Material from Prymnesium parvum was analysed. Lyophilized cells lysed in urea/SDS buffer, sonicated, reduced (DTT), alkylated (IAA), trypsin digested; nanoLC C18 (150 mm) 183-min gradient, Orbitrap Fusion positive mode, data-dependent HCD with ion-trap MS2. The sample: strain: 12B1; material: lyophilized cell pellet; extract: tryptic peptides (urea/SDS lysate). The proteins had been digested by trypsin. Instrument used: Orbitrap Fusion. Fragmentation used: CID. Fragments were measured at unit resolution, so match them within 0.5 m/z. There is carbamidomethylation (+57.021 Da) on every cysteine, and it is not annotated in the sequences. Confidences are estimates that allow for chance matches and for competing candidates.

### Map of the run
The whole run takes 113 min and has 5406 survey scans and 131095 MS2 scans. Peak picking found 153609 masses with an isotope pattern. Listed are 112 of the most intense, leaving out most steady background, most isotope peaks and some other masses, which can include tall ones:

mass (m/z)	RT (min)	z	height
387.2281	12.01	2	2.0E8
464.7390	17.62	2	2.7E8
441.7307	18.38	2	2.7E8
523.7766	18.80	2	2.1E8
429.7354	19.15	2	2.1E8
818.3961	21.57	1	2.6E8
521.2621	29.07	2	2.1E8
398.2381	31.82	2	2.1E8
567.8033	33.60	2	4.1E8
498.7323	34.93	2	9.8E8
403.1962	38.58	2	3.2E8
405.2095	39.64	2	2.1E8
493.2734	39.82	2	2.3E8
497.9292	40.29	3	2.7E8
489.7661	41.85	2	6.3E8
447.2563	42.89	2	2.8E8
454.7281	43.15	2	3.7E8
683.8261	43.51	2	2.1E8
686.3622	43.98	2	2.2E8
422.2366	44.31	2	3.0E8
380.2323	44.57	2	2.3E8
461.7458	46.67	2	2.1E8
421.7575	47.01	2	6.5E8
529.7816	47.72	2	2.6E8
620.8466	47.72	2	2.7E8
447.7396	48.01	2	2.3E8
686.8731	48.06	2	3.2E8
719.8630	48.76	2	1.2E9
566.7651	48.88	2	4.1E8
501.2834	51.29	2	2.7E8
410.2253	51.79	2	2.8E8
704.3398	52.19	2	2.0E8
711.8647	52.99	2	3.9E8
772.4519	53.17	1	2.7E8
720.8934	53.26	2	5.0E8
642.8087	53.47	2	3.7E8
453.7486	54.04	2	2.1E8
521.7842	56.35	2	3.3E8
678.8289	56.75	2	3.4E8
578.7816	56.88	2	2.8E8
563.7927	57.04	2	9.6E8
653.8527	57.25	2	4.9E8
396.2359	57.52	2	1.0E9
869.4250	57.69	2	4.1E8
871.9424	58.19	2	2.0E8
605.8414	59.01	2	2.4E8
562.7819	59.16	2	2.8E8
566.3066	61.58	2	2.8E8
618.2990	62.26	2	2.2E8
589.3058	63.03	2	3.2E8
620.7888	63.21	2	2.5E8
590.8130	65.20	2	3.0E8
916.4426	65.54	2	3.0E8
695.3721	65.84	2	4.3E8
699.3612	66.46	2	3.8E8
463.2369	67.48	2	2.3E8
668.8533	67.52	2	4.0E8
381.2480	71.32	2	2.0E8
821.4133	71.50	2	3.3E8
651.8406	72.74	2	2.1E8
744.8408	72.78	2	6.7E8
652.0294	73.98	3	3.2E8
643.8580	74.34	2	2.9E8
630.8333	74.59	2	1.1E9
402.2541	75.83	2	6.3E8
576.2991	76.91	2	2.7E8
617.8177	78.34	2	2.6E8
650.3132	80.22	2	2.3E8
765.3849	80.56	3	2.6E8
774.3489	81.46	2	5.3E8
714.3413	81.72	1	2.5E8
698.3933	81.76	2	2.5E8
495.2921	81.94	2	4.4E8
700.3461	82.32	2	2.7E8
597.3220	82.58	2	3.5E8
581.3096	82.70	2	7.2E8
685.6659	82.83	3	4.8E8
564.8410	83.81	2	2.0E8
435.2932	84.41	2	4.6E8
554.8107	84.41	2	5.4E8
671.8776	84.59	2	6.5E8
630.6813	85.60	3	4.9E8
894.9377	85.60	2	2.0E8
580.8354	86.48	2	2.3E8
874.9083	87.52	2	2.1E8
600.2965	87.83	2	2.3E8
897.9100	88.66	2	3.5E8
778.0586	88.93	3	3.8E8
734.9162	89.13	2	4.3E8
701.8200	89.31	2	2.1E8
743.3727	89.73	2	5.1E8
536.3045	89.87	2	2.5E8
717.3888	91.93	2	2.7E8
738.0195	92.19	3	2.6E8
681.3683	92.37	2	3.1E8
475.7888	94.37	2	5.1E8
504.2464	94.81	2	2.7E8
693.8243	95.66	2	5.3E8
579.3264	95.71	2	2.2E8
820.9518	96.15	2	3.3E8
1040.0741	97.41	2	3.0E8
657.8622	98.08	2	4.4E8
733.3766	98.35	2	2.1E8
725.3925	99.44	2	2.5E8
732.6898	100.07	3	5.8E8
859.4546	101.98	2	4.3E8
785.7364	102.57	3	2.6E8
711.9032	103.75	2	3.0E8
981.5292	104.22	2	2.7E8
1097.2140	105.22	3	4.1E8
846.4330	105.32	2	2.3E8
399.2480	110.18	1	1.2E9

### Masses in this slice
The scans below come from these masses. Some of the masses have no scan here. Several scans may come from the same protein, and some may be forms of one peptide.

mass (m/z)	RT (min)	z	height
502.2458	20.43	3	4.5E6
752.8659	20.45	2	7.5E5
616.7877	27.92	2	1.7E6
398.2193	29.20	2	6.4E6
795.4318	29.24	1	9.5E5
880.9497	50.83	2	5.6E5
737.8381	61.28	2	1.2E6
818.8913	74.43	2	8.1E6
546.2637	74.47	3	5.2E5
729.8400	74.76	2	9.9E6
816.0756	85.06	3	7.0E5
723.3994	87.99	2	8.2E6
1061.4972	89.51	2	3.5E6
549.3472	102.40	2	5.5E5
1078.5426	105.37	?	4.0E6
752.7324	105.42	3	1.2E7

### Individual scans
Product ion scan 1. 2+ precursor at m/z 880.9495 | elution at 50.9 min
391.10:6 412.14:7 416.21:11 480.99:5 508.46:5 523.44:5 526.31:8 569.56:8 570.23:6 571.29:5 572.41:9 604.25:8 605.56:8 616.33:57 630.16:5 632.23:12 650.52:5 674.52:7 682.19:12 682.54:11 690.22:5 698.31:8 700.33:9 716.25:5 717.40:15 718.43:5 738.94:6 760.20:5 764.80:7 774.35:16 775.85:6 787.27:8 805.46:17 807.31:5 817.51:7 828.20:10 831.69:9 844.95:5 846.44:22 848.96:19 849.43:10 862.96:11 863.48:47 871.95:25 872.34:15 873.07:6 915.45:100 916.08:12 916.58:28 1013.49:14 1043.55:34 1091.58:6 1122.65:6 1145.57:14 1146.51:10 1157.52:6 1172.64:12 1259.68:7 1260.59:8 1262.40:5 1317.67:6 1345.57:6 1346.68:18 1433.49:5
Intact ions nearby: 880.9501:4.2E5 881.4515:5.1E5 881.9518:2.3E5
Match: TLLSSSEKPSDAEIQR (99%)
Source protein: DUF1995 domain-containing protein (AB1Y20_022215, A0AB34JIP4)
Fragment assignments:
391.10 6 none
412.14 7 none
416.21 11 y3
480.99 5 none
508.46 5 none
523.44 5 none
526.31 8 none
569.56 8 none
570.23 6 none
571.29 5 none
572.41 9 none
604.25 8 none
605.56 8 none
616.33 57 y5
630.16 5 none
632.23 12 none
650.52 5 none
674.52 7 none
682.19 12 none
682.54 11 none
690.22 5 none
698.31 8 none
700.33 9 b7-H2O
716.25 5 none
717.40 15 y13++
718.43 5 none
738.94 6 none
760.20 5 none
764.80 7 none
774.35 16 y14++
775.85 6 none
787.27 8 none
805.46 17 none
807.31 5 none
817.51 7 none
828.20 10 none
831.69 9 none
844.95 5 none
846.44 22 b8
848.96 19 none
849.43 10 none
862.96 11 none
863.48 47 none
871.95 25 prec-H2O++
872.34 15 none
873.07 6 none
915.45 100 y8
916.08 12 none
916.58 28 none
1013.49 14 b10-NH3
1043.55 34 y9
1091.58 6 none
1122.65 6 none
1145.57 14 b11
1146.51 10 b11 13C
1157.52 6 none
1172.64 12 y10
1259.68 7 y11
1260.59 8 none
1262.40 5 none
1317.67 6 a13
1345.57 6 b13
1346.68 18 y12
1433.49 5 none

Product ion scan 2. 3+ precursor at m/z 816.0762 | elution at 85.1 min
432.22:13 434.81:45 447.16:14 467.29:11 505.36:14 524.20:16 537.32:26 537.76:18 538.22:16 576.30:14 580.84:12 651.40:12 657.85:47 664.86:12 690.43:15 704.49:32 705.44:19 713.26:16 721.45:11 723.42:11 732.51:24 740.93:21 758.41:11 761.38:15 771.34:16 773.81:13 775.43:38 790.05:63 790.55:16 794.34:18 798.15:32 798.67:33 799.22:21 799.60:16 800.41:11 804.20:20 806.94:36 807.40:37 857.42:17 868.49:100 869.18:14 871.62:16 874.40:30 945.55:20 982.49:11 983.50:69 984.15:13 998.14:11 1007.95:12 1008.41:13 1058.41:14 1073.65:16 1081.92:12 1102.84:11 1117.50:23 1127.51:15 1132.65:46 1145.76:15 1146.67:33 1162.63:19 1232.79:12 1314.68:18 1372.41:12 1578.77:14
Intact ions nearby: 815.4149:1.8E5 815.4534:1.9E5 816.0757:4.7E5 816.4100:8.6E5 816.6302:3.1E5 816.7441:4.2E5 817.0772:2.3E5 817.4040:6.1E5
Match: KGGSYIVLQADPAYDPPLEEQR (90%)
Source protein: MGS-like domain-containing protein (AB1Y20_021362, A0AB34JLV3)
Fragment assignments:
432.22 13 y3
434.81 45 y7++
447.16 14 none
467.29 11 none
505.36 14 none
524.20 16 none
537.32 26 none
537.76 18 none
538.22 16 none
576.30 14 none
580.84 12 none
651.40 12 none
657.85 47 y11++
664.86 12 none
690.43 15 none
704.49 32 none
705.44 19 none
713.26 16 none
721.45 11 none
723.42 11 b14-H2O++
732.51 24 b14++
740.93 21 none
758.41 11 none
761.38 15 none
771.34 16 y6
773.81 13 none
775.43 38 none
790.05 63 b15++
790.55 16 none
794.34 18 none
798.15 32 none
798.67 33 none
799.22 21 none
799.60 16 none
800.41 11 none
804.20 20 none
806.94 36 none
807.40 37 none
857.42 17 none
868.49 100 y7
869.18 14 none
871.62 16 y15++
874.40 30 none
945.55 20 none
982.49 11 none
983.50 69 y8
984.15 13 none
998.14 11 none
1007.95 12 b19++
1008.41 13 none
1058.41 14 none
1073.65 16 none
1081.92 12 none
1102.84 11 y19++
1117.50 23 none
1127.51 15 none
1132.65 46 b11
1145.76 15 none
1146.67 33 y9
1162.63 19 none
1232.79 12 none
1314.68 18 y11
1372.41 12 none
1578.77 14 b15

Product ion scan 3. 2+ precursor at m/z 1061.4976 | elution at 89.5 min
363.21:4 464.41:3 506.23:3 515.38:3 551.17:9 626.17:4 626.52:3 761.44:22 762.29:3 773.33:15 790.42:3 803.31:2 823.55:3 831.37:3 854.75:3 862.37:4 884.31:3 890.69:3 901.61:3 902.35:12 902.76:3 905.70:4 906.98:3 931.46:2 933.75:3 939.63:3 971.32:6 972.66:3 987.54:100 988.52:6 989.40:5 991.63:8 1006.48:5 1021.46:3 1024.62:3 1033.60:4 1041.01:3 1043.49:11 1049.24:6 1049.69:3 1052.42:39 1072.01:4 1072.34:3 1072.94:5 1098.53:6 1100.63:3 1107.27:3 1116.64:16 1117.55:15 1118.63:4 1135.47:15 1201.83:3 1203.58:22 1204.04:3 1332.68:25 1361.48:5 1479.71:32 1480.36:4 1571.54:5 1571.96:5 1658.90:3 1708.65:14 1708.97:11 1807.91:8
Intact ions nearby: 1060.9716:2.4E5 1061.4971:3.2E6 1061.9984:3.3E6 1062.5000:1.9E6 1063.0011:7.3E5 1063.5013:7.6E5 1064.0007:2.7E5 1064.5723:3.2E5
Match: QWVTQFESEPEPLSTSEK (99%)
Source protein: MGS-like domain-containing protein (AB1Y20_021362, A0AB34JLV3)
Fragment assignments:
363.21 4 y3
464.41 3 y4
506.23 3 none
515.38 3 b4
551.17 9 y5
626.17 4 b5-NH3
626.52 3 none
761.44 22 y7
762.29 3 none
773.33 15 b6-NH3
790.42 3 b6
803.31 2 none
823.55 3 none
831.37 3 none
854.75 3 none
862.37 4 none
884.31 3 none
890.69 3 none
901.61 3 b7-H2O
902.35 12 b7-NH3
902.76 3 none
905.70 4 none
906.98 3 none
931.46 2 none
933.75 3 none
939.63 3 none
971.32 6 none
972.66 3 none
987.54 100 y9
988.52 6 none
989.40 5 none
991.63 8 none
1006.48 5 b8
1021.46 3 none
1024.62 3 none
1033.60 4 none
1041.01 3 none
1043.49 11 none
1049.24 6 none
1049.69 3 none
1052.42 39 prec-H2O++
1072.01 4 none
1072.34 3 none
1072.94 5 none
1098.53 6 y10-H2O
1100.63 3 none
1107.27 3 none
1116.64 16 y10
1117.55 15 none
1118.63 4 none
1135.47 15 b9
1201.83 3 none
1203.58 22 y11
1204.04 3 none
1332.68 25 y12
1361.48 5 b11
1479.71 32 y13
1480.36 4 none
1571.54 5 none
1571.96 5 b13
1658.90 3 b14
1708.65 14 y15
1708.97 11 none
1807.91 8 y16

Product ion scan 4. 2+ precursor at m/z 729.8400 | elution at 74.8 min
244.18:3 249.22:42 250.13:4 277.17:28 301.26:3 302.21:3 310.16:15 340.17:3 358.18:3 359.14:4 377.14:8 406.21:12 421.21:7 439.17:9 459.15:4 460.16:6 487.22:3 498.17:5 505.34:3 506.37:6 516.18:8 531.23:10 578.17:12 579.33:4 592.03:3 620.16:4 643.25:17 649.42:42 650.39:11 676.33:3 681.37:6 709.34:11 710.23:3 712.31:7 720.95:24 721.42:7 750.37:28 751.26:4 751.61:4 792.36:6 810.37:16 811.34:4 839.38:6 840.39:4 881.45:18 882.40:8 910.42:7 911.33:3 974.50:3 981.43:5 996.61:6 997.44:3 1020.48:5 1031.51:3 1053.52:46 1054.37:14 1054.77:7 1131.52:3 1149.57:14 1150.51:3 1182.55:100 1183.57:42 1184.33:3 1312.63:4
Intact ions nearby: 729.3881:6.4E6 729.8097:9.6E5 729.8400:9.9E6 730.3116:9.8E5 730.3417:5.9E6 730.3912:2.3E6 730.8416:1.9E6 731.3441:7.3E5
Match: YIEGDMTPIEYK (99%)
Source protein: MGS-like domain-containing protein (AB1Y20_021362, A0AB34JLV3)
Fragment assignments:
244.18 3 none
249.22 42 a2
250.13 4 none
277.17 28 b2
301.26 3 none
302.21 3 none
310.16 15 y2
340.17 3 none
358.18 3 none
359.14 4 none
377.14 8 none
406.21 12 b3
421.21 7 y3-H2O
439.17 9 y3
459.15 4 none
460.16 6 none
487.22 3 none
498.17 5 none
505.34 3 none
506.37 6 none
516.18 8 none
531.23 10 none
578.17 12 b5
579.33 4 b5 13C
592.03 3 none
620.16 4 none
643.25 17 none
649.42 42 y5
650.39 11 y5 13C
676.33 3 none
681.37 6 a6
709.34 11 b6
710.23 3 b6 13C
712.31 7 none
720.95 24 prec-H2O++
721.42 7 none
750.37 28 y6
751.26 4 y6 13C
751.61 4 none
792.36 6 b7-H2O
810.37 16 b7
811.34 4 b7 13C
839.38 6 none
840.39 4 none
881.45 18 y7
882.40 8 y7 13C
910.42 7 none
911.33 3 none
974.50 3 none
981.43 5 none
996.61 6 y8
997.44 3 y8 13C
1020.48 5 b9
1031.51 3 none
1053.52 46 y9
1054.37 14 y9 13C
1054.77 7 none
1131.52 3 b10-H2O
1149.57 14 b10
1150.51 3 b10 13C
1182.55 100 y10
1183.57 42 y10 13C
1184.33 3 none
1312.63 4 b11

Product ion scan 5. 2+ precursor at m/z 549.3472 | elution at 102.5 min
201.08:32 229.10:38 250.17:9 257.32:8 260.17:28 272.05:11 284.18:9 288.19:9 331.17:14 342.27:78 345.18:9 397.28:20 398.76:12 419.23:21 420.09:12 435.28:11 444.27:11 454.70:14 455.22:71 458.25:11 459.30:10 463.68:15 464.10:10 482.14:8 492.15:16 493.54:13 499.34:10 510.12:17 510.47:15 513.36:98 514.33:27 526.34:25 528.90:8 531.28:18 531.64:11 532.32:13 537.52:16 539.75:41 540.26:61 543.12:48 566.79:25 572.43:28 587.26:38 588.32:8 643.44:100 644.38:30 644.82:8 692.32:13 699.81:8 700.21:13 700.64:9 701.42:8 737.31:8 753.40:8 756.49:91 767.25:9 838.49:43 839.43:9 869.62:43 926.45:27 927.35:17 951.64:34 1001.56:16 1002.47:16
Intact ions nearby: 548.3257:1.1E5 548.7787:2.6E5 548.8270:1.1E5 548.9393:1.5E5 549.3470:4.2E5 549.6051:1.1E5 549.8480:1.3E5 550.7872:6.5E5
Match: DLLLAQIAIK (99%)
Source protein: MGS-like domain-containing protein (AB1Y20_021362, A0AB34JLV3)
Fragment assignments:
201.08 32 a2
229.10 38 b2
250.17 9 none
257.32 8 none
260.17 28 y2
272.05 11 none
284.18 9 none
288.19 9 none
331.17 14 y3
342.27 78 b3
345.18 9 none
397.28 20 none
398.76 12 none
419.23 21 none
420.09 12 none
435.28 11 y8++
444.27 11 y4
454.70 14 none
455.22 71 b4
458.25 11 none
459.30 10 none
463.68 15 none
464.10 10 none
482.14 8 none
492.15 16 none
493.54 13 none
499.34 10 none
510.12 17 none
510.47 15 none
513.36 98 none
514.33 27 none
526.34 25 b5
528.90 8 none
531.28 18 none
531.64 11 none
532.32 13 none
537.52 16 none
539.75 41 none
540.26 61 prec-H2O++
543.12 48 none
566.79 25 none
572.43 28 y5
587.26 38 none
588.32 8 none
643.44 100 y6
644.38 30 y6 13C
644.82 8 none
692.32 13 none
699.81 8 none
700.21 13 none
700.64 9 none
701.42 8 none
737.31 8 none
753.40 8 none
756.49 91 y7
767.25 9 none
838.49 43 b8
839.43 9 b8 13C
869.62 43 y8
926.45 27 none
927.35 17 none
951.64 34 b9
1001.56 16 none
1002.47 16 none

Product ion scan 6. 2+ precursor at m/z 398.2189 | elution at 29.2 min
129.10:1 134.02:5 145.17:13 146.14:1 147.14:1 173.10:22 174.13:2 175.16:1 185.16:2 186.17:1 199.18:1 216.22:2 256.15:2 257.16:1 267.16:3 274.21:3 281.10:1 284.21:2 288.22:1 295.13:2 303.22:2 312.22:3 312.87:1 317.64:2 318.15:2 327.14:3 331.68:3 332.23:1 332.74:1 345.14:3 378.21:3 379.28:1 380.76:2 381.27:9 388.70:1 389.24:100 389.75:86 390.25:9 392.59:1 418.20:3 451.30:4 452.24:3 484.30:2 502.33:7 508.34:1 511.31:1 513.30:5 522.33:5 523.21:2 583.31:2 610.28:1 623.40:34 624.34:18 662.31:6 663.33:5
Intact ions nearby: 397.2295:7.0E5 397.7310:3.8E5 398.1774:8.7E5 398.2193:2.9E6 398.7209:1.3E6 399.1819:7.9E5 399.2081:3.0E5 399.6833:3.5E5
Match: TATAYLR (98%)
Source protein: MGS-like domain-containing protein (AB1Y20_021362, A0AB34JLV3)
Fragment assignments:
129.10 1 none
134.02 5 none
145.17 13 a2
146.14 1 none
147.14 1 none
173.10 22 b2
174.13 2 none
175.16 1 none
185.16 2 none
186.17 1 none
199.18 1 none
216.22 2 none
256.15 2 none
257.16 1 none
267.16 3 none
274.21 3 b3
281.10 1 none
284.21 2 none
288.22 1 none
295.13 2 none
303.22 2 none
312.22 3 y5++
312.87 1 none
317.64 2 none
318.15 2 none
327.14 3 b4-H2O
331.68 3 none
332.23 1 none
332.74 1 none
345.14 3 b4
378.21 3 none
379.28 1 none
380.76 2 none
381.27 9 none
388.70 1 none
389.24 100 prec-H2O++
389.75 86 none
390.25 9 none
392.59 1 none
418.20 3 none
451.30 4 y3
452.24 3 none
484.30 2 none
502.33 7 none
508.34 1 none
511.31 1 none
513.30 5 none
522.33 5 y4
523.21 2 y4 13C
583.31 2 none
610.28 1 none
623.40 34 y5
624.34 18 y5 13C
662.31 6 none
663.33 5 none

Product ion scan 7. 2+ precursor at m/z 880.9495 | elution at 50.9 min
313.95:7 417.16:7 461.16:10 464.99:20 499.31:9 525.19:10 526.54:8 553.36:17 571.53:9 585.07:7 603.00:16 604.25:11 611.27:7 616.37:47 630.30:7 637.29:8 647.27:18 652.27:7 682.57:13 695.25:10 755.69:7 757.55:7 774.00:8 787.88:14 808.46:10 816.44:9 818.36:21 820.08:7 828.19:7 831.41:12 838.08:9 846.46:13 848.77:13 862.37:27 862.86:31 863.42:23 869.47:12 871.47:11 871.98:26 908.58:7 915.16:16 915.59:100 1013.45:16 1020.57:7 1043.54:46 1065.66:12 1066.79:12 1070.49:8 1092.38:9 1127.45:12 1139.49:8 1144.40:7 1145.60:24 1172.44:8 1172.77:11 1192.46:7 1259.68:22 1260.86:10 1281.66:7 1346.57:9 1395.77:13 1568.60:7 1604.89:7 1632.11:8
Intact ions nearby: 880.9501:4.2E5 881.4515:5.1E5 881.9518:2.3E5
The same precursor as scan 1 and at about the same time. Shared peaks include that scan's b8, b11, y5, y8, y9, y11, y12 and y14++.
Match: TLLSSSEKPSDAEIQR (99%)
Source protein: DUF1995 domain-containing protein (AB1Y20_022215, A0AB34JIP4)
Fragment assignments:
313.95 7 none
417.16 7 none
461.16 10 none
464.99 20 none
499.31 9 none
525.19 10 none
526.54 8 none
553.36 17 none
571.53 9 none
585.07 7 none
603.00 16 none
604.25 11 none
611.27 7 none
616.37 47 y5
630.30 7 y11++
637.29 8 none
647.27 18 none
652.27 7 none
682.57 13 none
695.25 10 none
755.69 7 none
757.55 7 none
774.00 8 y14++
787.88 14 none
808.46 10 none
816.44 9 none
818.36 21 y7
820.08 7 none
828.19 7 none
831.41 12 none
838.08 9 none
846.46 13 b8
848.77 13 none
862.37 27 none
862.86 31 none
863.42 23 none
869.47 12 none
871.47 11 none
871.98 26 prec-H2O++
908.58 7 none
915.16 16 none
915.59 100 y8
1013.45 16 b10-NH3
1020.57 7 none
1043.54 46 y9
1065.66 12 none
1066.79 12 none
1070.49 8 none
1092.38 9 none
1127.45 12 none
1139.49 8 none
1144.40 7 none
1145.60 24 b11
1172.44 8 none
1172.77 11 none
1192.46 7 none
1259.68 22 y11
1260.86 10 y11 13C
1281.66 7 none
1346.57 9 y12
1395.77 13 none
1568.60 7 none
1604.89 7 none
1632.11 8 none

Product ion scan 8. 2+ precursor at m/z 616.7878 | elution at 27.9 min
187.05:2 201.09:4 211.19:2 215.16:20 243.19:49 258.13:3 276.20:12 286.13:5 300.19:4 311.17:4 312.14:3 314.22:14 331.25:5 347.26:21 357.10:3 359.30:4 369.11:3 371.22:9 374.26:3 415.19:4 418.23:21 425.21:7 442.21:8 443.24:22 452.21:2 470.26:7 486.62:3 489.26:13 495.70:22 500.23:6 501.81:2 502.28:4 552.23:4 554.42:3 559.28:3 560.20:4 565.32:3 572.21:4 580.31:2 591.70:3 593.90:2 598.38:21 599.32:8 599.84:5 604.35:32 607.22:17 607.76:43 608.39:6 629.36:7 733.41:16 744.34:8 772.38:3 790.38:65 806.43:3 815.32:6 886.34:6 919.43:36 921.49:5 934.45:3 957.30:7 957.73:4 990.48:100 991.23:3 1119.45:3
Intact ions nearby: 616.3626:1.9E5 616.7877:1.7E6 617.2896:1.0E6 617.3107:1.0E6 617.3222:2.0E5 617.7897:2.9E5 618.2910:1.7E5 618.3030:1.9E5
Match: LEAEGEDAAATR (99%)
Source protein: DUF1995 domain-containing protein (AB1Y20_022215, A0AB34JIP4)
Fragment assignments:
187.05 2 none
201.09 4 none
211.19 2 none
215.16 20 a2
243.19 49 b2
258.13 3 y2-H2O
276.20 12 y2
286.13 5 a3
300.19 4 none
311.17 4 none
312.14 3 none
314.22 14 b3
331.25 5 none
347.26 21 y3
357.10 3 none
359.30 4 none
369.11 3 none
371.22 9 none
374.26 3 none
415.19 4 a4
418.23 21 y4
425.21 7 b4-H2O
442.21 8 none
443.24 22 b4
452.21 2 none
470.26 7 none
486.62 3 none
489.26 13 y5
495.70 22 y10++
500.23 6 b5
501.81 2 none
502.28 4 none
552.23 4 none
554.42 3 none
559.28 3 none
560.20 4 none
565.32 3 none
572.21 4 none
580.31 2 none
591.70 3 none
593.90 2 none
598.38 21 none
599.32 8 none
599.84 5 none
604.35 32 y6
607.22 17 none
607.76 43 prec-H2O++
608.39 6 none
629.36 7 b6
733.41 16 y7
744.34 8 b7
772.38 3 y8-H2O
790.38 65 y8
806.43 3 none
815.32 6 b8
886.34 6 b9
919.43 36 y9
921.49 5 none
934.45 3 none
957.30 7 b10
957.73 4 none
990.48 100 y10
991.23 3 none
1119.45 3 y11

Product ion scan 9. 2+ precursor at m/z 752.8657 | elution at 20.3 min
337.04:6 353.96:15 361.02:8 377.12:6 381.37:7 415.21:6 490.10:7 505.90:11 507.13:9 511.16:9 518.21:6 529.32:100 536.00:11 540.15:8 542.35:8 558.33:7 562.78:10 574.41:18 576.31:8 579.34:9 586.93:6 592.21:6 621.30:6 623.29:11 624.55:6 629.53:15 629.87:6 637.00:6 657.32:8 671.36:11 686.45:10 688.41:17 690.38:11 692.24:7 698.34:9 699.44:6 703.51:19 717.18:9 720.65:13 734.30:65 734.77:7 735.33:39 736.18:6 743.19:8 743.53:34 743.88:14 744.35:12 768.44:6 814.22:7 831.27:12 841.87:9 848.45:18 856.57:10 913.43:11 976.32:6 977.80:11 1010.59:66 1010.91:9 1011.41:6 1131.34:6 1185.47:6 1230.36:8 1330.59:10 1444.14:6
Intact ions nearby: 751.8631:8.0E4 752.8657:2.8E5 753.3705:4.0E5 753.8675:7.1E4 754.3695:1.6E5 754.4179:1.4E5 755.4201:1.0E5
Match: YGCNPQQKPASVR (99%)
Source protein: MGS-like domain-containing protein (AB1Y20_021362, A0AB34JLV3)
Fragment assignments:
337.04 6 none
353.96 15 none
361.02 8 none
377.12 6 none
381.37 7 b3
415.21 6 y4-NH3
490.10 7 none
505.90 11 y9++
507.13 9 none
511.16 9 y5-H2O
518.21 6 none
529.32 100 y5
536.00 11 none
540.15 8 none
542.35 8 none
558.33 7 none
562.78 10 y10++
574.41 18 b5-H2O
576.31 8 none
579.34 9 none
586.93 6 none
592.21 6 b5
621.30 6 none
623.29 11 none
624.55 6 none
629.53 15 none
629.87 6 none
637.00 6 none
657.32 8 y6
671.36 11 y12++
686.45 10 none
688.41 17 none
690.38 11 none
692.24 7 a6
698.34 9 none
699.44 6 none
703.51 19 none
717.18 9 none
720.65 13 none
734.30 65 none
734.77 7 none
735.33 39 none
736.18 6 none
743.19 8 none
743.53 34 prec-H2O++
743.88 14 none
744.35 12 none
768.44 6 y7-NH3
814.22 7 none
831.27 12 b7-NH3
841.87 9 none
848.45 18 b7
856.57 10 none
913.43 11 y8
976.32 6 b8
977.80 11 none
1010.59 66 y9
1010.91 9 none
1011.41 6 none
1131.34 6 none
1185.47 6 none
1230.36 8 none
1330.59 10 b12
1444.14 6 none

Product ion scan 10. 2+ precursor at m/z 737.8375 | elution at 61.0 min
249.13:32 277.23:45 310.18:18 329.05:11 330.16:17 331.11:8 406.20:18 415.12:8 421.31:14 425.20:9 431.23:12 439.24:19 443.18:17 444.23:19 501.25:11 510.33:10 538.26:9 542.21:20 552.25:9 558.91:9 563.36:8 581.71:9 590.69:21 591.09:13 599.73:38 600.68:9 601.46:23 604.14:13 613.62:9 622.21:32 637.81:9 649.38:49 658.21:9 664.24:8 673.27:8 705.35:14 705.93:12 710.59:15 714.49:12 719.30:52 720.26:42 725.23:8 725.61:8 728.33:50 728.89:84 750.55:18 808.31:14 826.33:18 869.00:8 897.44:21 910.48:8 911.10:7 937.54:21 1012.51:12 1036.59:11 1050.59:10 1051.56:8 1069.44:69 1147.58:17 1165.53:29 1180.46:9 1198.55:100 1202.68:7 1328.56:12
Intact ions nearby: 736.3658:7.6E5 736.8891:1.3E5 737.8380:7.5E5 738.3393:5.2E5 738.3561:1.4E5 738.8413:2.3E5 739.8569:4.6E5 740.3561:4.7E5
Compared with scan 4, the neutral mass is about 15.99 Da heavier. The peaks in common include that scan's b2, b3, y2, y3, y5 and y6. Moved by the same mass: that scan's b6 to 725.23, b7 to 826.33, b9 to 1036.59, b10 to 1165.53, b11 to 1328.56.
Match: YIEGDM(+15.99)TPIEYK (99%)
Source protein: MGS-like domain-containing protein (AB1Y20_021362, A0AB34JLV3)
Fragment assignments:
249.13 32 a2
277.23 45 b2
310.18 18 y2
329.05 11 none
330.16 17 none
331.11 8 none
406.20 18 b3
415.12 8 none
421.31 14 y3-H2O
425.20 9 none
431.23 12 none
439.24 19 y3
443.18 17 none
444.23 19 none
501.25 11 none
510.33 10 none
538.26 9 none
542.21 20 none
552.25 9 y4
558.91 9 none
563.36 8 none
581.71 9 none
590.69 21 none
591.09 13 none
599.73 38 y10++
600.68 9 none
601.46 23 none
604.14 13 none
613.62 9 none
622.21 32 none
637.81 9 none
649.38 49 y5
658.21 9 none
664.24 8 none
673.27 8 none
705.35 14 none
705.93 12 none
710.59 15 none
714.49 12 none
719.30 52 none
720.26 42 none
725.23 8 b6
725.61 8 none
728.33 50 none
728.89 84 prec-H2O++
750.55 18 y6
808.31 14 b7-H2O
826.33 18 b7
869.00 8 none
897.44 21 y7
910.48 8 none
911.10 7 none
937.54 21 none
1012.51 12 y8
1036.59 11 b9
1050.59 10 none
1051.56 8 none
1069.44 69 y9
1147.58 17 b10-H2O
1165.53 29 b10
1180.46 9 none
1198.55 100 y10
1202.68 7 none
1328.56 12 b11

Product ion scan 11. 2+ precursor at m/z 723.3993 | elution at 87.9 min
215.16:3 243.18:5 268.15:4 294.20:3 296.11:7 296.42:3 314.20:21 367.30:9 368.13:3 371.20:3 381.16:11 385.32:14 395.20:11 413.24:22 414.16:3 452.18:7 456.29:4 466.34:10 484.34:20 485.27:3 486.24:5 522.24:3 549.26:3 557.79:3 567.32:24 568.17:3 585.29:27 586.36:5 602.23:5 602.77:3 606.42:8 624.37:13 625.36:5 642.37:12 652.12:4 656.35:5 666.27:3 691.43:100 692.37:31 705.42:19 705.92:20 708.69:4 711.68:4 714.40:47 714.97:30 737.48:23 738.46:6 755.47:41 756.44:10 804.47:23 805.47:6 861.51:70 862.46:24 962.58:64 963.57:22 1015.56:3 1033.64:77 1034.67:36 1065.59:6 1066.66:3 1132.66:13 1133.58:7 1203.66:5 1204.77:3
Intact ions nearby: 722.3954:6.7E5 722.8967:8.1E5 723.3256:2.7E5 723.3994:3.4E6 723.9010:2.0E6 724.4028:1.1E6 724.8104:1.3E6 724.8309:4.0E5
Match: ELAVATGLPAAASFK (99%)
Source protein: MGS-like domain-containing protein (AB1Y20_021362, A0AB34JLV3)
Fragment assignments:
215.16 3 a2
243.18 5 b2
268.15 4 none
294.20 3 y2
296.11 7 b3-H2O
296.42 3 none
314.20 21 b3
367.30 9 none
368.13 3 none
371.20 3 none
381.16 11 y3
385.32 14 a4
395.20 11 b4-H2O
413.24 22 b4
414.16 3 b4 13C
452.18 7 y4
456.29 4 a5
466.34 10 b5-H2O
484.34 20 b5
485.27 3 b5 13C
486.24 5 none
522.24 3 none
549.26 3 none
557.79 3 none
567.32 24 b6-H2O
568.17 3 b6-H2O 13C
585.29 27 b6
586.36 5 b6 13C
602.23 5 none
602.77 3 none
606.42 8 none
624.37 13 b7-H2O
625.36 5 none
642.37 12 b7
652.12 4 none
656.35 5 none
666.27 3 none
691.43 100 y7
692.37 31 y7 13C
705.42 19 none
705.92 20 none
708.69 4 none
711.68 4 none
714.40 47 prec-H2O++
714.97 30 none
737.48 23 b8-H2O
738.46 6 none
755.47 41 b8
756.44 10 b8 13C
804.47 23 y8
805.47 6 y8 13C
861.51 70 y9
862.46 24 y9 13C
962.58 64 y10
963.57 22 y10 13C
1015.56 3 y11-H2O
1033.64 77 y11
1034.67 36 y11 13C
1065.59 6 b12
1066.66 3 b12 13C
1132.66 13 y12
1133.58 7 y12 13C
1203.66 5 y13
1204.77 3 y13 13C

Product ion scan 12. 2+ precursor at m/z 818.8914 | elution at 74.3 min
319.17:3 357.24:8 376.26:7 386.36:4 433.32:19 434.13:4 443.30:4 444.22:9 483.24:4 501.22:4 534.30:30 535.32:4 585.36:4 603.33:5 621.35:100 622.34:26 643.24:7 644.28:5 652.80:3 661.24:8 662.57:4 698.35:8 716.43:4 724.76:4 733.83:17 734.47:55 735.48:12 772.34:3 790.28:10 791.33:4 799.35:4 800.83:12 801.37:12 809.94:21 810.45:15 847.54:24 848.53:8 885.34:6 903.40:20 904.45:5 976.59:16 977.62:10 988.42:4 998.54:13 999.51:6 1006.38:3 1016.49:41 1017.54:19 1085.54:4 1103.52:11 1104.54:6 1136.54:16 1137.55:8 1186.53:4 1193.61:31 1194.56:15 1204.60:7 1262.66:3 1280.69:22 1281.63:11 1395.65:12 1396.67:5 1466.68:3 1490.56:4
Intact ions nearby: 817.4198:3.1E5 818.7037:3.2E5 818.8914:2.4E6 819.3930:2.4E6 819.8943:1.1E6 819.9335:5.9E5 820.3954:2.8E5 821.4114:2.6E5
Match: GLADSGCELLSTGGTAK (99%)
Source protein: MGS-like domain-containing protein (AB1Y20_021362, A0AB34JLV3)
Fragment assignments:
319.17 3 y3
357.24 8 b4
376.26 7 y4
386.36 4 none
433.32 19 y5
434.13 4 y5 13C
443.30 4 none
444.22 9 b5
483.24 4 b6-H2O
501.22 4 b6
534.30 30 y6
535.32 4 y6 13C
585.36 4 none
603.33 5 y7-H2O
621.35 100 y7
622.34 26 y7 13C
643.24 7 b7-H2O
644.28 5 none
652.80 3 none
661.24 8 b7
662.57 4 none
698.35 8 y14++
716.43 4 y8-H2O
724.76 4 none
733.83 17 y15++
734.47 55 y8
735.48 12 y8 13C
772.34 3 b8-H2O
790.28 10 b8
791.33 4 b8 13C
799.35 4 none
800.83 12 none
801.37 12 none
809.94 21 prec-H2O++
810.45 15 none
847.54 24 y9
848.53 8 y9 13C
885.34 6 b9-H2O
903.40 20 b9
904.45 5 b9 13C
976.59 16 y10
977.62 10 y10 13C
988.42 4 a10
998.54 13 b10-H2O
999.51 6 none
1006.38 3 none
1016.49 41 b10
1017.54 19 b10 13C
1085.54 4 b11-H2O
1103.52 11 b11
1104.54 6 b11 13C
1136.54 16 y11
1137.55 8 y11 13C
1186.53 4 b12-H2O
1193.61 31 y12
1194.56 15 y12 13C
1204.60 7 b12
1262.66 3 y13-H2O
1280.69 22 y13
1281.63 11 y13 13C
1395.65 12 y14
1396.67 5 y14 13C
1466.68 3 y15
1490.56 4 b16

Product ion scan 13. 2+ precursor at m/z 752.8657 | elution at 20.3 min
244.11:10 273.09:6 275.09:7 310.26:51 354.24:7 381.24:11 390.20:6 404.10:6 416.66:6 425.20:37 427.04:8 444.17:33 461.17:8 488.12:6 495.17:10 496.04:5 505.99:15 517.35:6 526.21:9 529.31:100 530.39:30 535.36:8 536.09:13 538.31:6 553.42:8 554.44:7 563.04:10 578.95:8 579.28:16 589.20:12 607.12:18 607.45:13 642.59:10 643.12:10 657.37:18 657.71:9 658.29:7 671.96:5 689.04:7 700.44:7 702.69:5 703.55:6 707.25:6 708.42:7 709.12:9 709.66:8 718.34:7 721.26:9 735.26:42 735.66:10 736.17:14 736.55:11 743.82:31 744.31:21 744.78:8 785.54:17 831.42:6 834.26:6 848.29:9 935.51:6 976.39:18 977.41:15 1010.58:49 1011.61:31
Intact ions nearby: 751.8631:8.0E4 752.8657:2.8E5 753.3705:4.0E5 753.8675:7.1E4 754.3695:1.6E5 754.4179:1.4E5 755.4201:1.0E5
Same precursor as scan 9 and at about the same time. Shared peaks include scan 9's b3, b7, b8, y5, y6, y9, y9++ and y10++.
Match: YGCNPQQKPASVR (99%)
Source protein: MGS-like domain-containing protein (AB1Y20_021362, A0AB34JLV3)
Fragment assignments:
244.11 10 none
273.09 6 none
275.09 7 none
310.26 51 none
354.24 7 none
381.24 11 b3
390.20 6 none
404.10 6 none
416.66 6 none
425.20 37 none
427.04 8 none
444.17 33 none
461.17 8 none
488.12 6 none
495.17 10 b4
496.04 5 none
505.99 15 y9++
517.35 6 none
526.21 9 none
529.31 100 y5
530.39 30 y5 13C
535.36 8 none
536.09 13 none
538.31 6 none
553.42 8 none
554.44 7 none
563.04 10 y10++
578.95 8 none
579.28 16 none
589.20 12 none
607.12 18 none
607.45 13 none
642.59 10 none
643.12 10 y11++
657.37 18 y6
657.71 9 none
658.29 7 none
671.96 5 none
689.04 7 none
700.44 7 none
702.69 5 none
703.55 6 none
707.25 6 none
708.42 7 none
709.12 9 none
709.66 8 none
718.34 7 none
721.26 9 none
735.26 42 none
735.66 10 none
736.17 14 none
736.55 11 none
743.82 31 prec-H2O++
744.31 21 none
744.78 8 none
785.54 17 y7
831.42 6 b7-NH3
834.26 6 none
848.29 9 b7
935.51 6 none
976.39 18 b8
977.41 15 none
1010.58 49 y9
1011.61 31 y9 13C

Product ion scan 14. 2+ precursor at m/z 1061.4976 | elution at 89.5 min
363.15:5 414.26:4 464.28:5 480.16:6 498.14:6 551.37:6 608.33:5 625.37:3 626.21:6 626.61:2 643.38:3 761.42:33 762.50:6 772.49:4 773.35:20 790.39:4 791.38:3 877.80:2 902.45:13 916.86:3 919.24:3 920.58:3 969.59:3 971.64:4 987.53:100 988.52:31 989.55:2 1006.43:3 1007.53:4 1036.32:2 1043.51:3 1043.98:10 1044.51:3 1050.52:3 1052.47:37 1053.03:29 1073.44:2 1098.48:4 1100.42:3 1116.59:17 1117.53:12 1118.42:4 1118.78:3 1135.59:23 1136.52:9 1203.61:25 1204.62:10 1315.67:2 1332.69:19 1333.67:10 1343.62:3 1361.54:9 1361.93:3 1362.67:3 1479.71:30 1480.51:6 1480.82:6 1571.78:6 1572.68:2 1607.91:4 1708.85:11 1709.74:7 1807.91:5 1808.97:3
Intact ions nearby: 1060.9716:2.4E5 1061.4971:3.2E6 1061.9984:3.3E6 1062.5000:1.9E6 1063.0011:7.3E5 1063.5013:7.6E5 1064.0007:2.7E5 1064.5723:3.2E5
Same precursor as scan 3 and at about the same time. The peaks in common include that scan's y7, y9, y10, y11, y12, y13, y15 and y16.
Match: QWVTQFESEPEPLSTSEK (99%)
Source protein: MGS-like domain-containing protein (AB1Y20_021362, A0AB34JLV3)
Fragment assignments:
363.15 5 y3
414.26 4 b3
464.28 5 y4
480.16 6 none
498.14 6 b4-NH3
551.37 6 y5
608.33 5 none
625.37 3 b5-H2O
626.21 6 b5-NH3
626.61 2 none
643.38 3 b5
761.42 33 y7
762.50 6 none
772.49 4 b6-H2O
773.35 20 b6-NH3
790.39 4 b6
791.38 3 b6 13C
877.80 2 none
902.45 13 b7-NH3
916.86 3 none
919.24 3 none
920.58 3 none
969.59 3 y9-H2O
971.64 4 none
987.53 100 y9
988.52 31 y9 13C
989.55 2 none
1006.43 3 b8
1007.53 4 none
1036.32 2 none
1043.51 3 none
1043.98 10 none
1044.51 3 none
1050.52 3 none
1052.47 37 prec-H2O++
1053.03 29 none
1073.44 2 none
1098.48 4 y10-H2O
1100.42 3 none
1116.59 17 y10
1117.53 12 none
1118.42 4 none
1118.78 3 none
1135.59 23 b9
1136.52 9 b9 13C
1203.61 25 y11
1204.62 10 y11 13C
1315.67 2 y12-NH3
1332.69 19 y12
1333.67 10 y12 13C
1343.62 3 b11-H2O
1361.54 9 b11
1361.93 3 none
1362.67 3 none
1479.71 30 y13
1480.51 6 y13 13C
1480.82 6 none
1571.78 6 b13
1572.68 2 b13 13C
1607.91 4 y14
1708.85 11 y15
1709.74 7 y15 13C
1807.91 5 y16
1808.97 3 y16 13C

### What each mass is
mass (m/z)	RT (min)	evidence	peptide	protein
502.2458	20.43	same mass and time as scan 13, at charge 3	YGCNPQQKPASVR	MGS-like domain-containing protein (A0AB34JLV3)
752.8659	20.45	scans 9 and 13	YGCNPQQKPASVR	MGS-like domain-containing protein (A0AB34JLV3)
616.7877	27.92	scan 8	LEAEGEDAAATR	DUF1995 domain-containing protein (A0AB34JIP4)
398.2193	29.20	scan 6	TATAYLR	MGS-like domain-containing protein (A0AB34JLV3)
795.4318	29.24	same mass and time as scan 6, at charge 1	TATAYLR	MGS-like domain-containing protein (A0AB34JLV3)
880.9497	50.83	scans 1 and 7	TLLSSSEKPSDAEIQR	DUF1995 domain-containing protein (A0AB34JIP4)
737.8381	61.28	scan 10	YIEGDM(+15.99)TPIEYK	MGS-like domain-containing protein (A0AB34JLV3)
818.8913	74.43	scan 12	GLADSGCELLSTGGTAK	MGS-like domain-containing protein (A0AB34JLV3)
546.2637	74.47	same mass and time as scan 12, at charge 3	GLADSGCELLSTGGTAK	MGS-like domain-containing protein (A0AB34JLV3)
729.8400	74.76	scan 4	YIEGDMTPIEYK	MGS-like domain-containing protein (A0AB34JLV3)
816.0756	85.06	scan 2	KGGSYIVLQADPAYDPPLEEQR	MGS-like domain-containing protein (A0AB34JLV3)
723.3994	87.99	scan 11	ELAVATGLPAAASFK	MGS-like domain-containing protein (A0AB34JLV3)
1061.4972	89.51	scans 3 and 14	QWVTQFESEPEPLSTSEK	MGS-like domain-containing protein (A0AB34JLV3)
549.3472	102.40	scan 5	DLLLAQIAIK	MGS-like domain-containing protein (A0AB34JLV3)
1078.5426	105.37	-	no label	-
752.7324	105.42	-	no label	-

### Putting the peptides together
- Scans 1, 7 and 8: 2 peptides of DUF1995 domain-containing protein (AB1Y20_022215, A0AB34JIP4). These scans cover residues 232-243 and 298-313 of its 335 residues.
- Scans 2, 3, 4, 5, 6, 9, 10, 11, 12, 13 and 14: 8 peptides of MGS-like domain-containing protein (AB1Y20_021362, A0AB34JLV3). These scans cover residues 22-38, 205-217, 254-268, 299-305, 358-379, 417-426 and 500-529 of its 597 residues.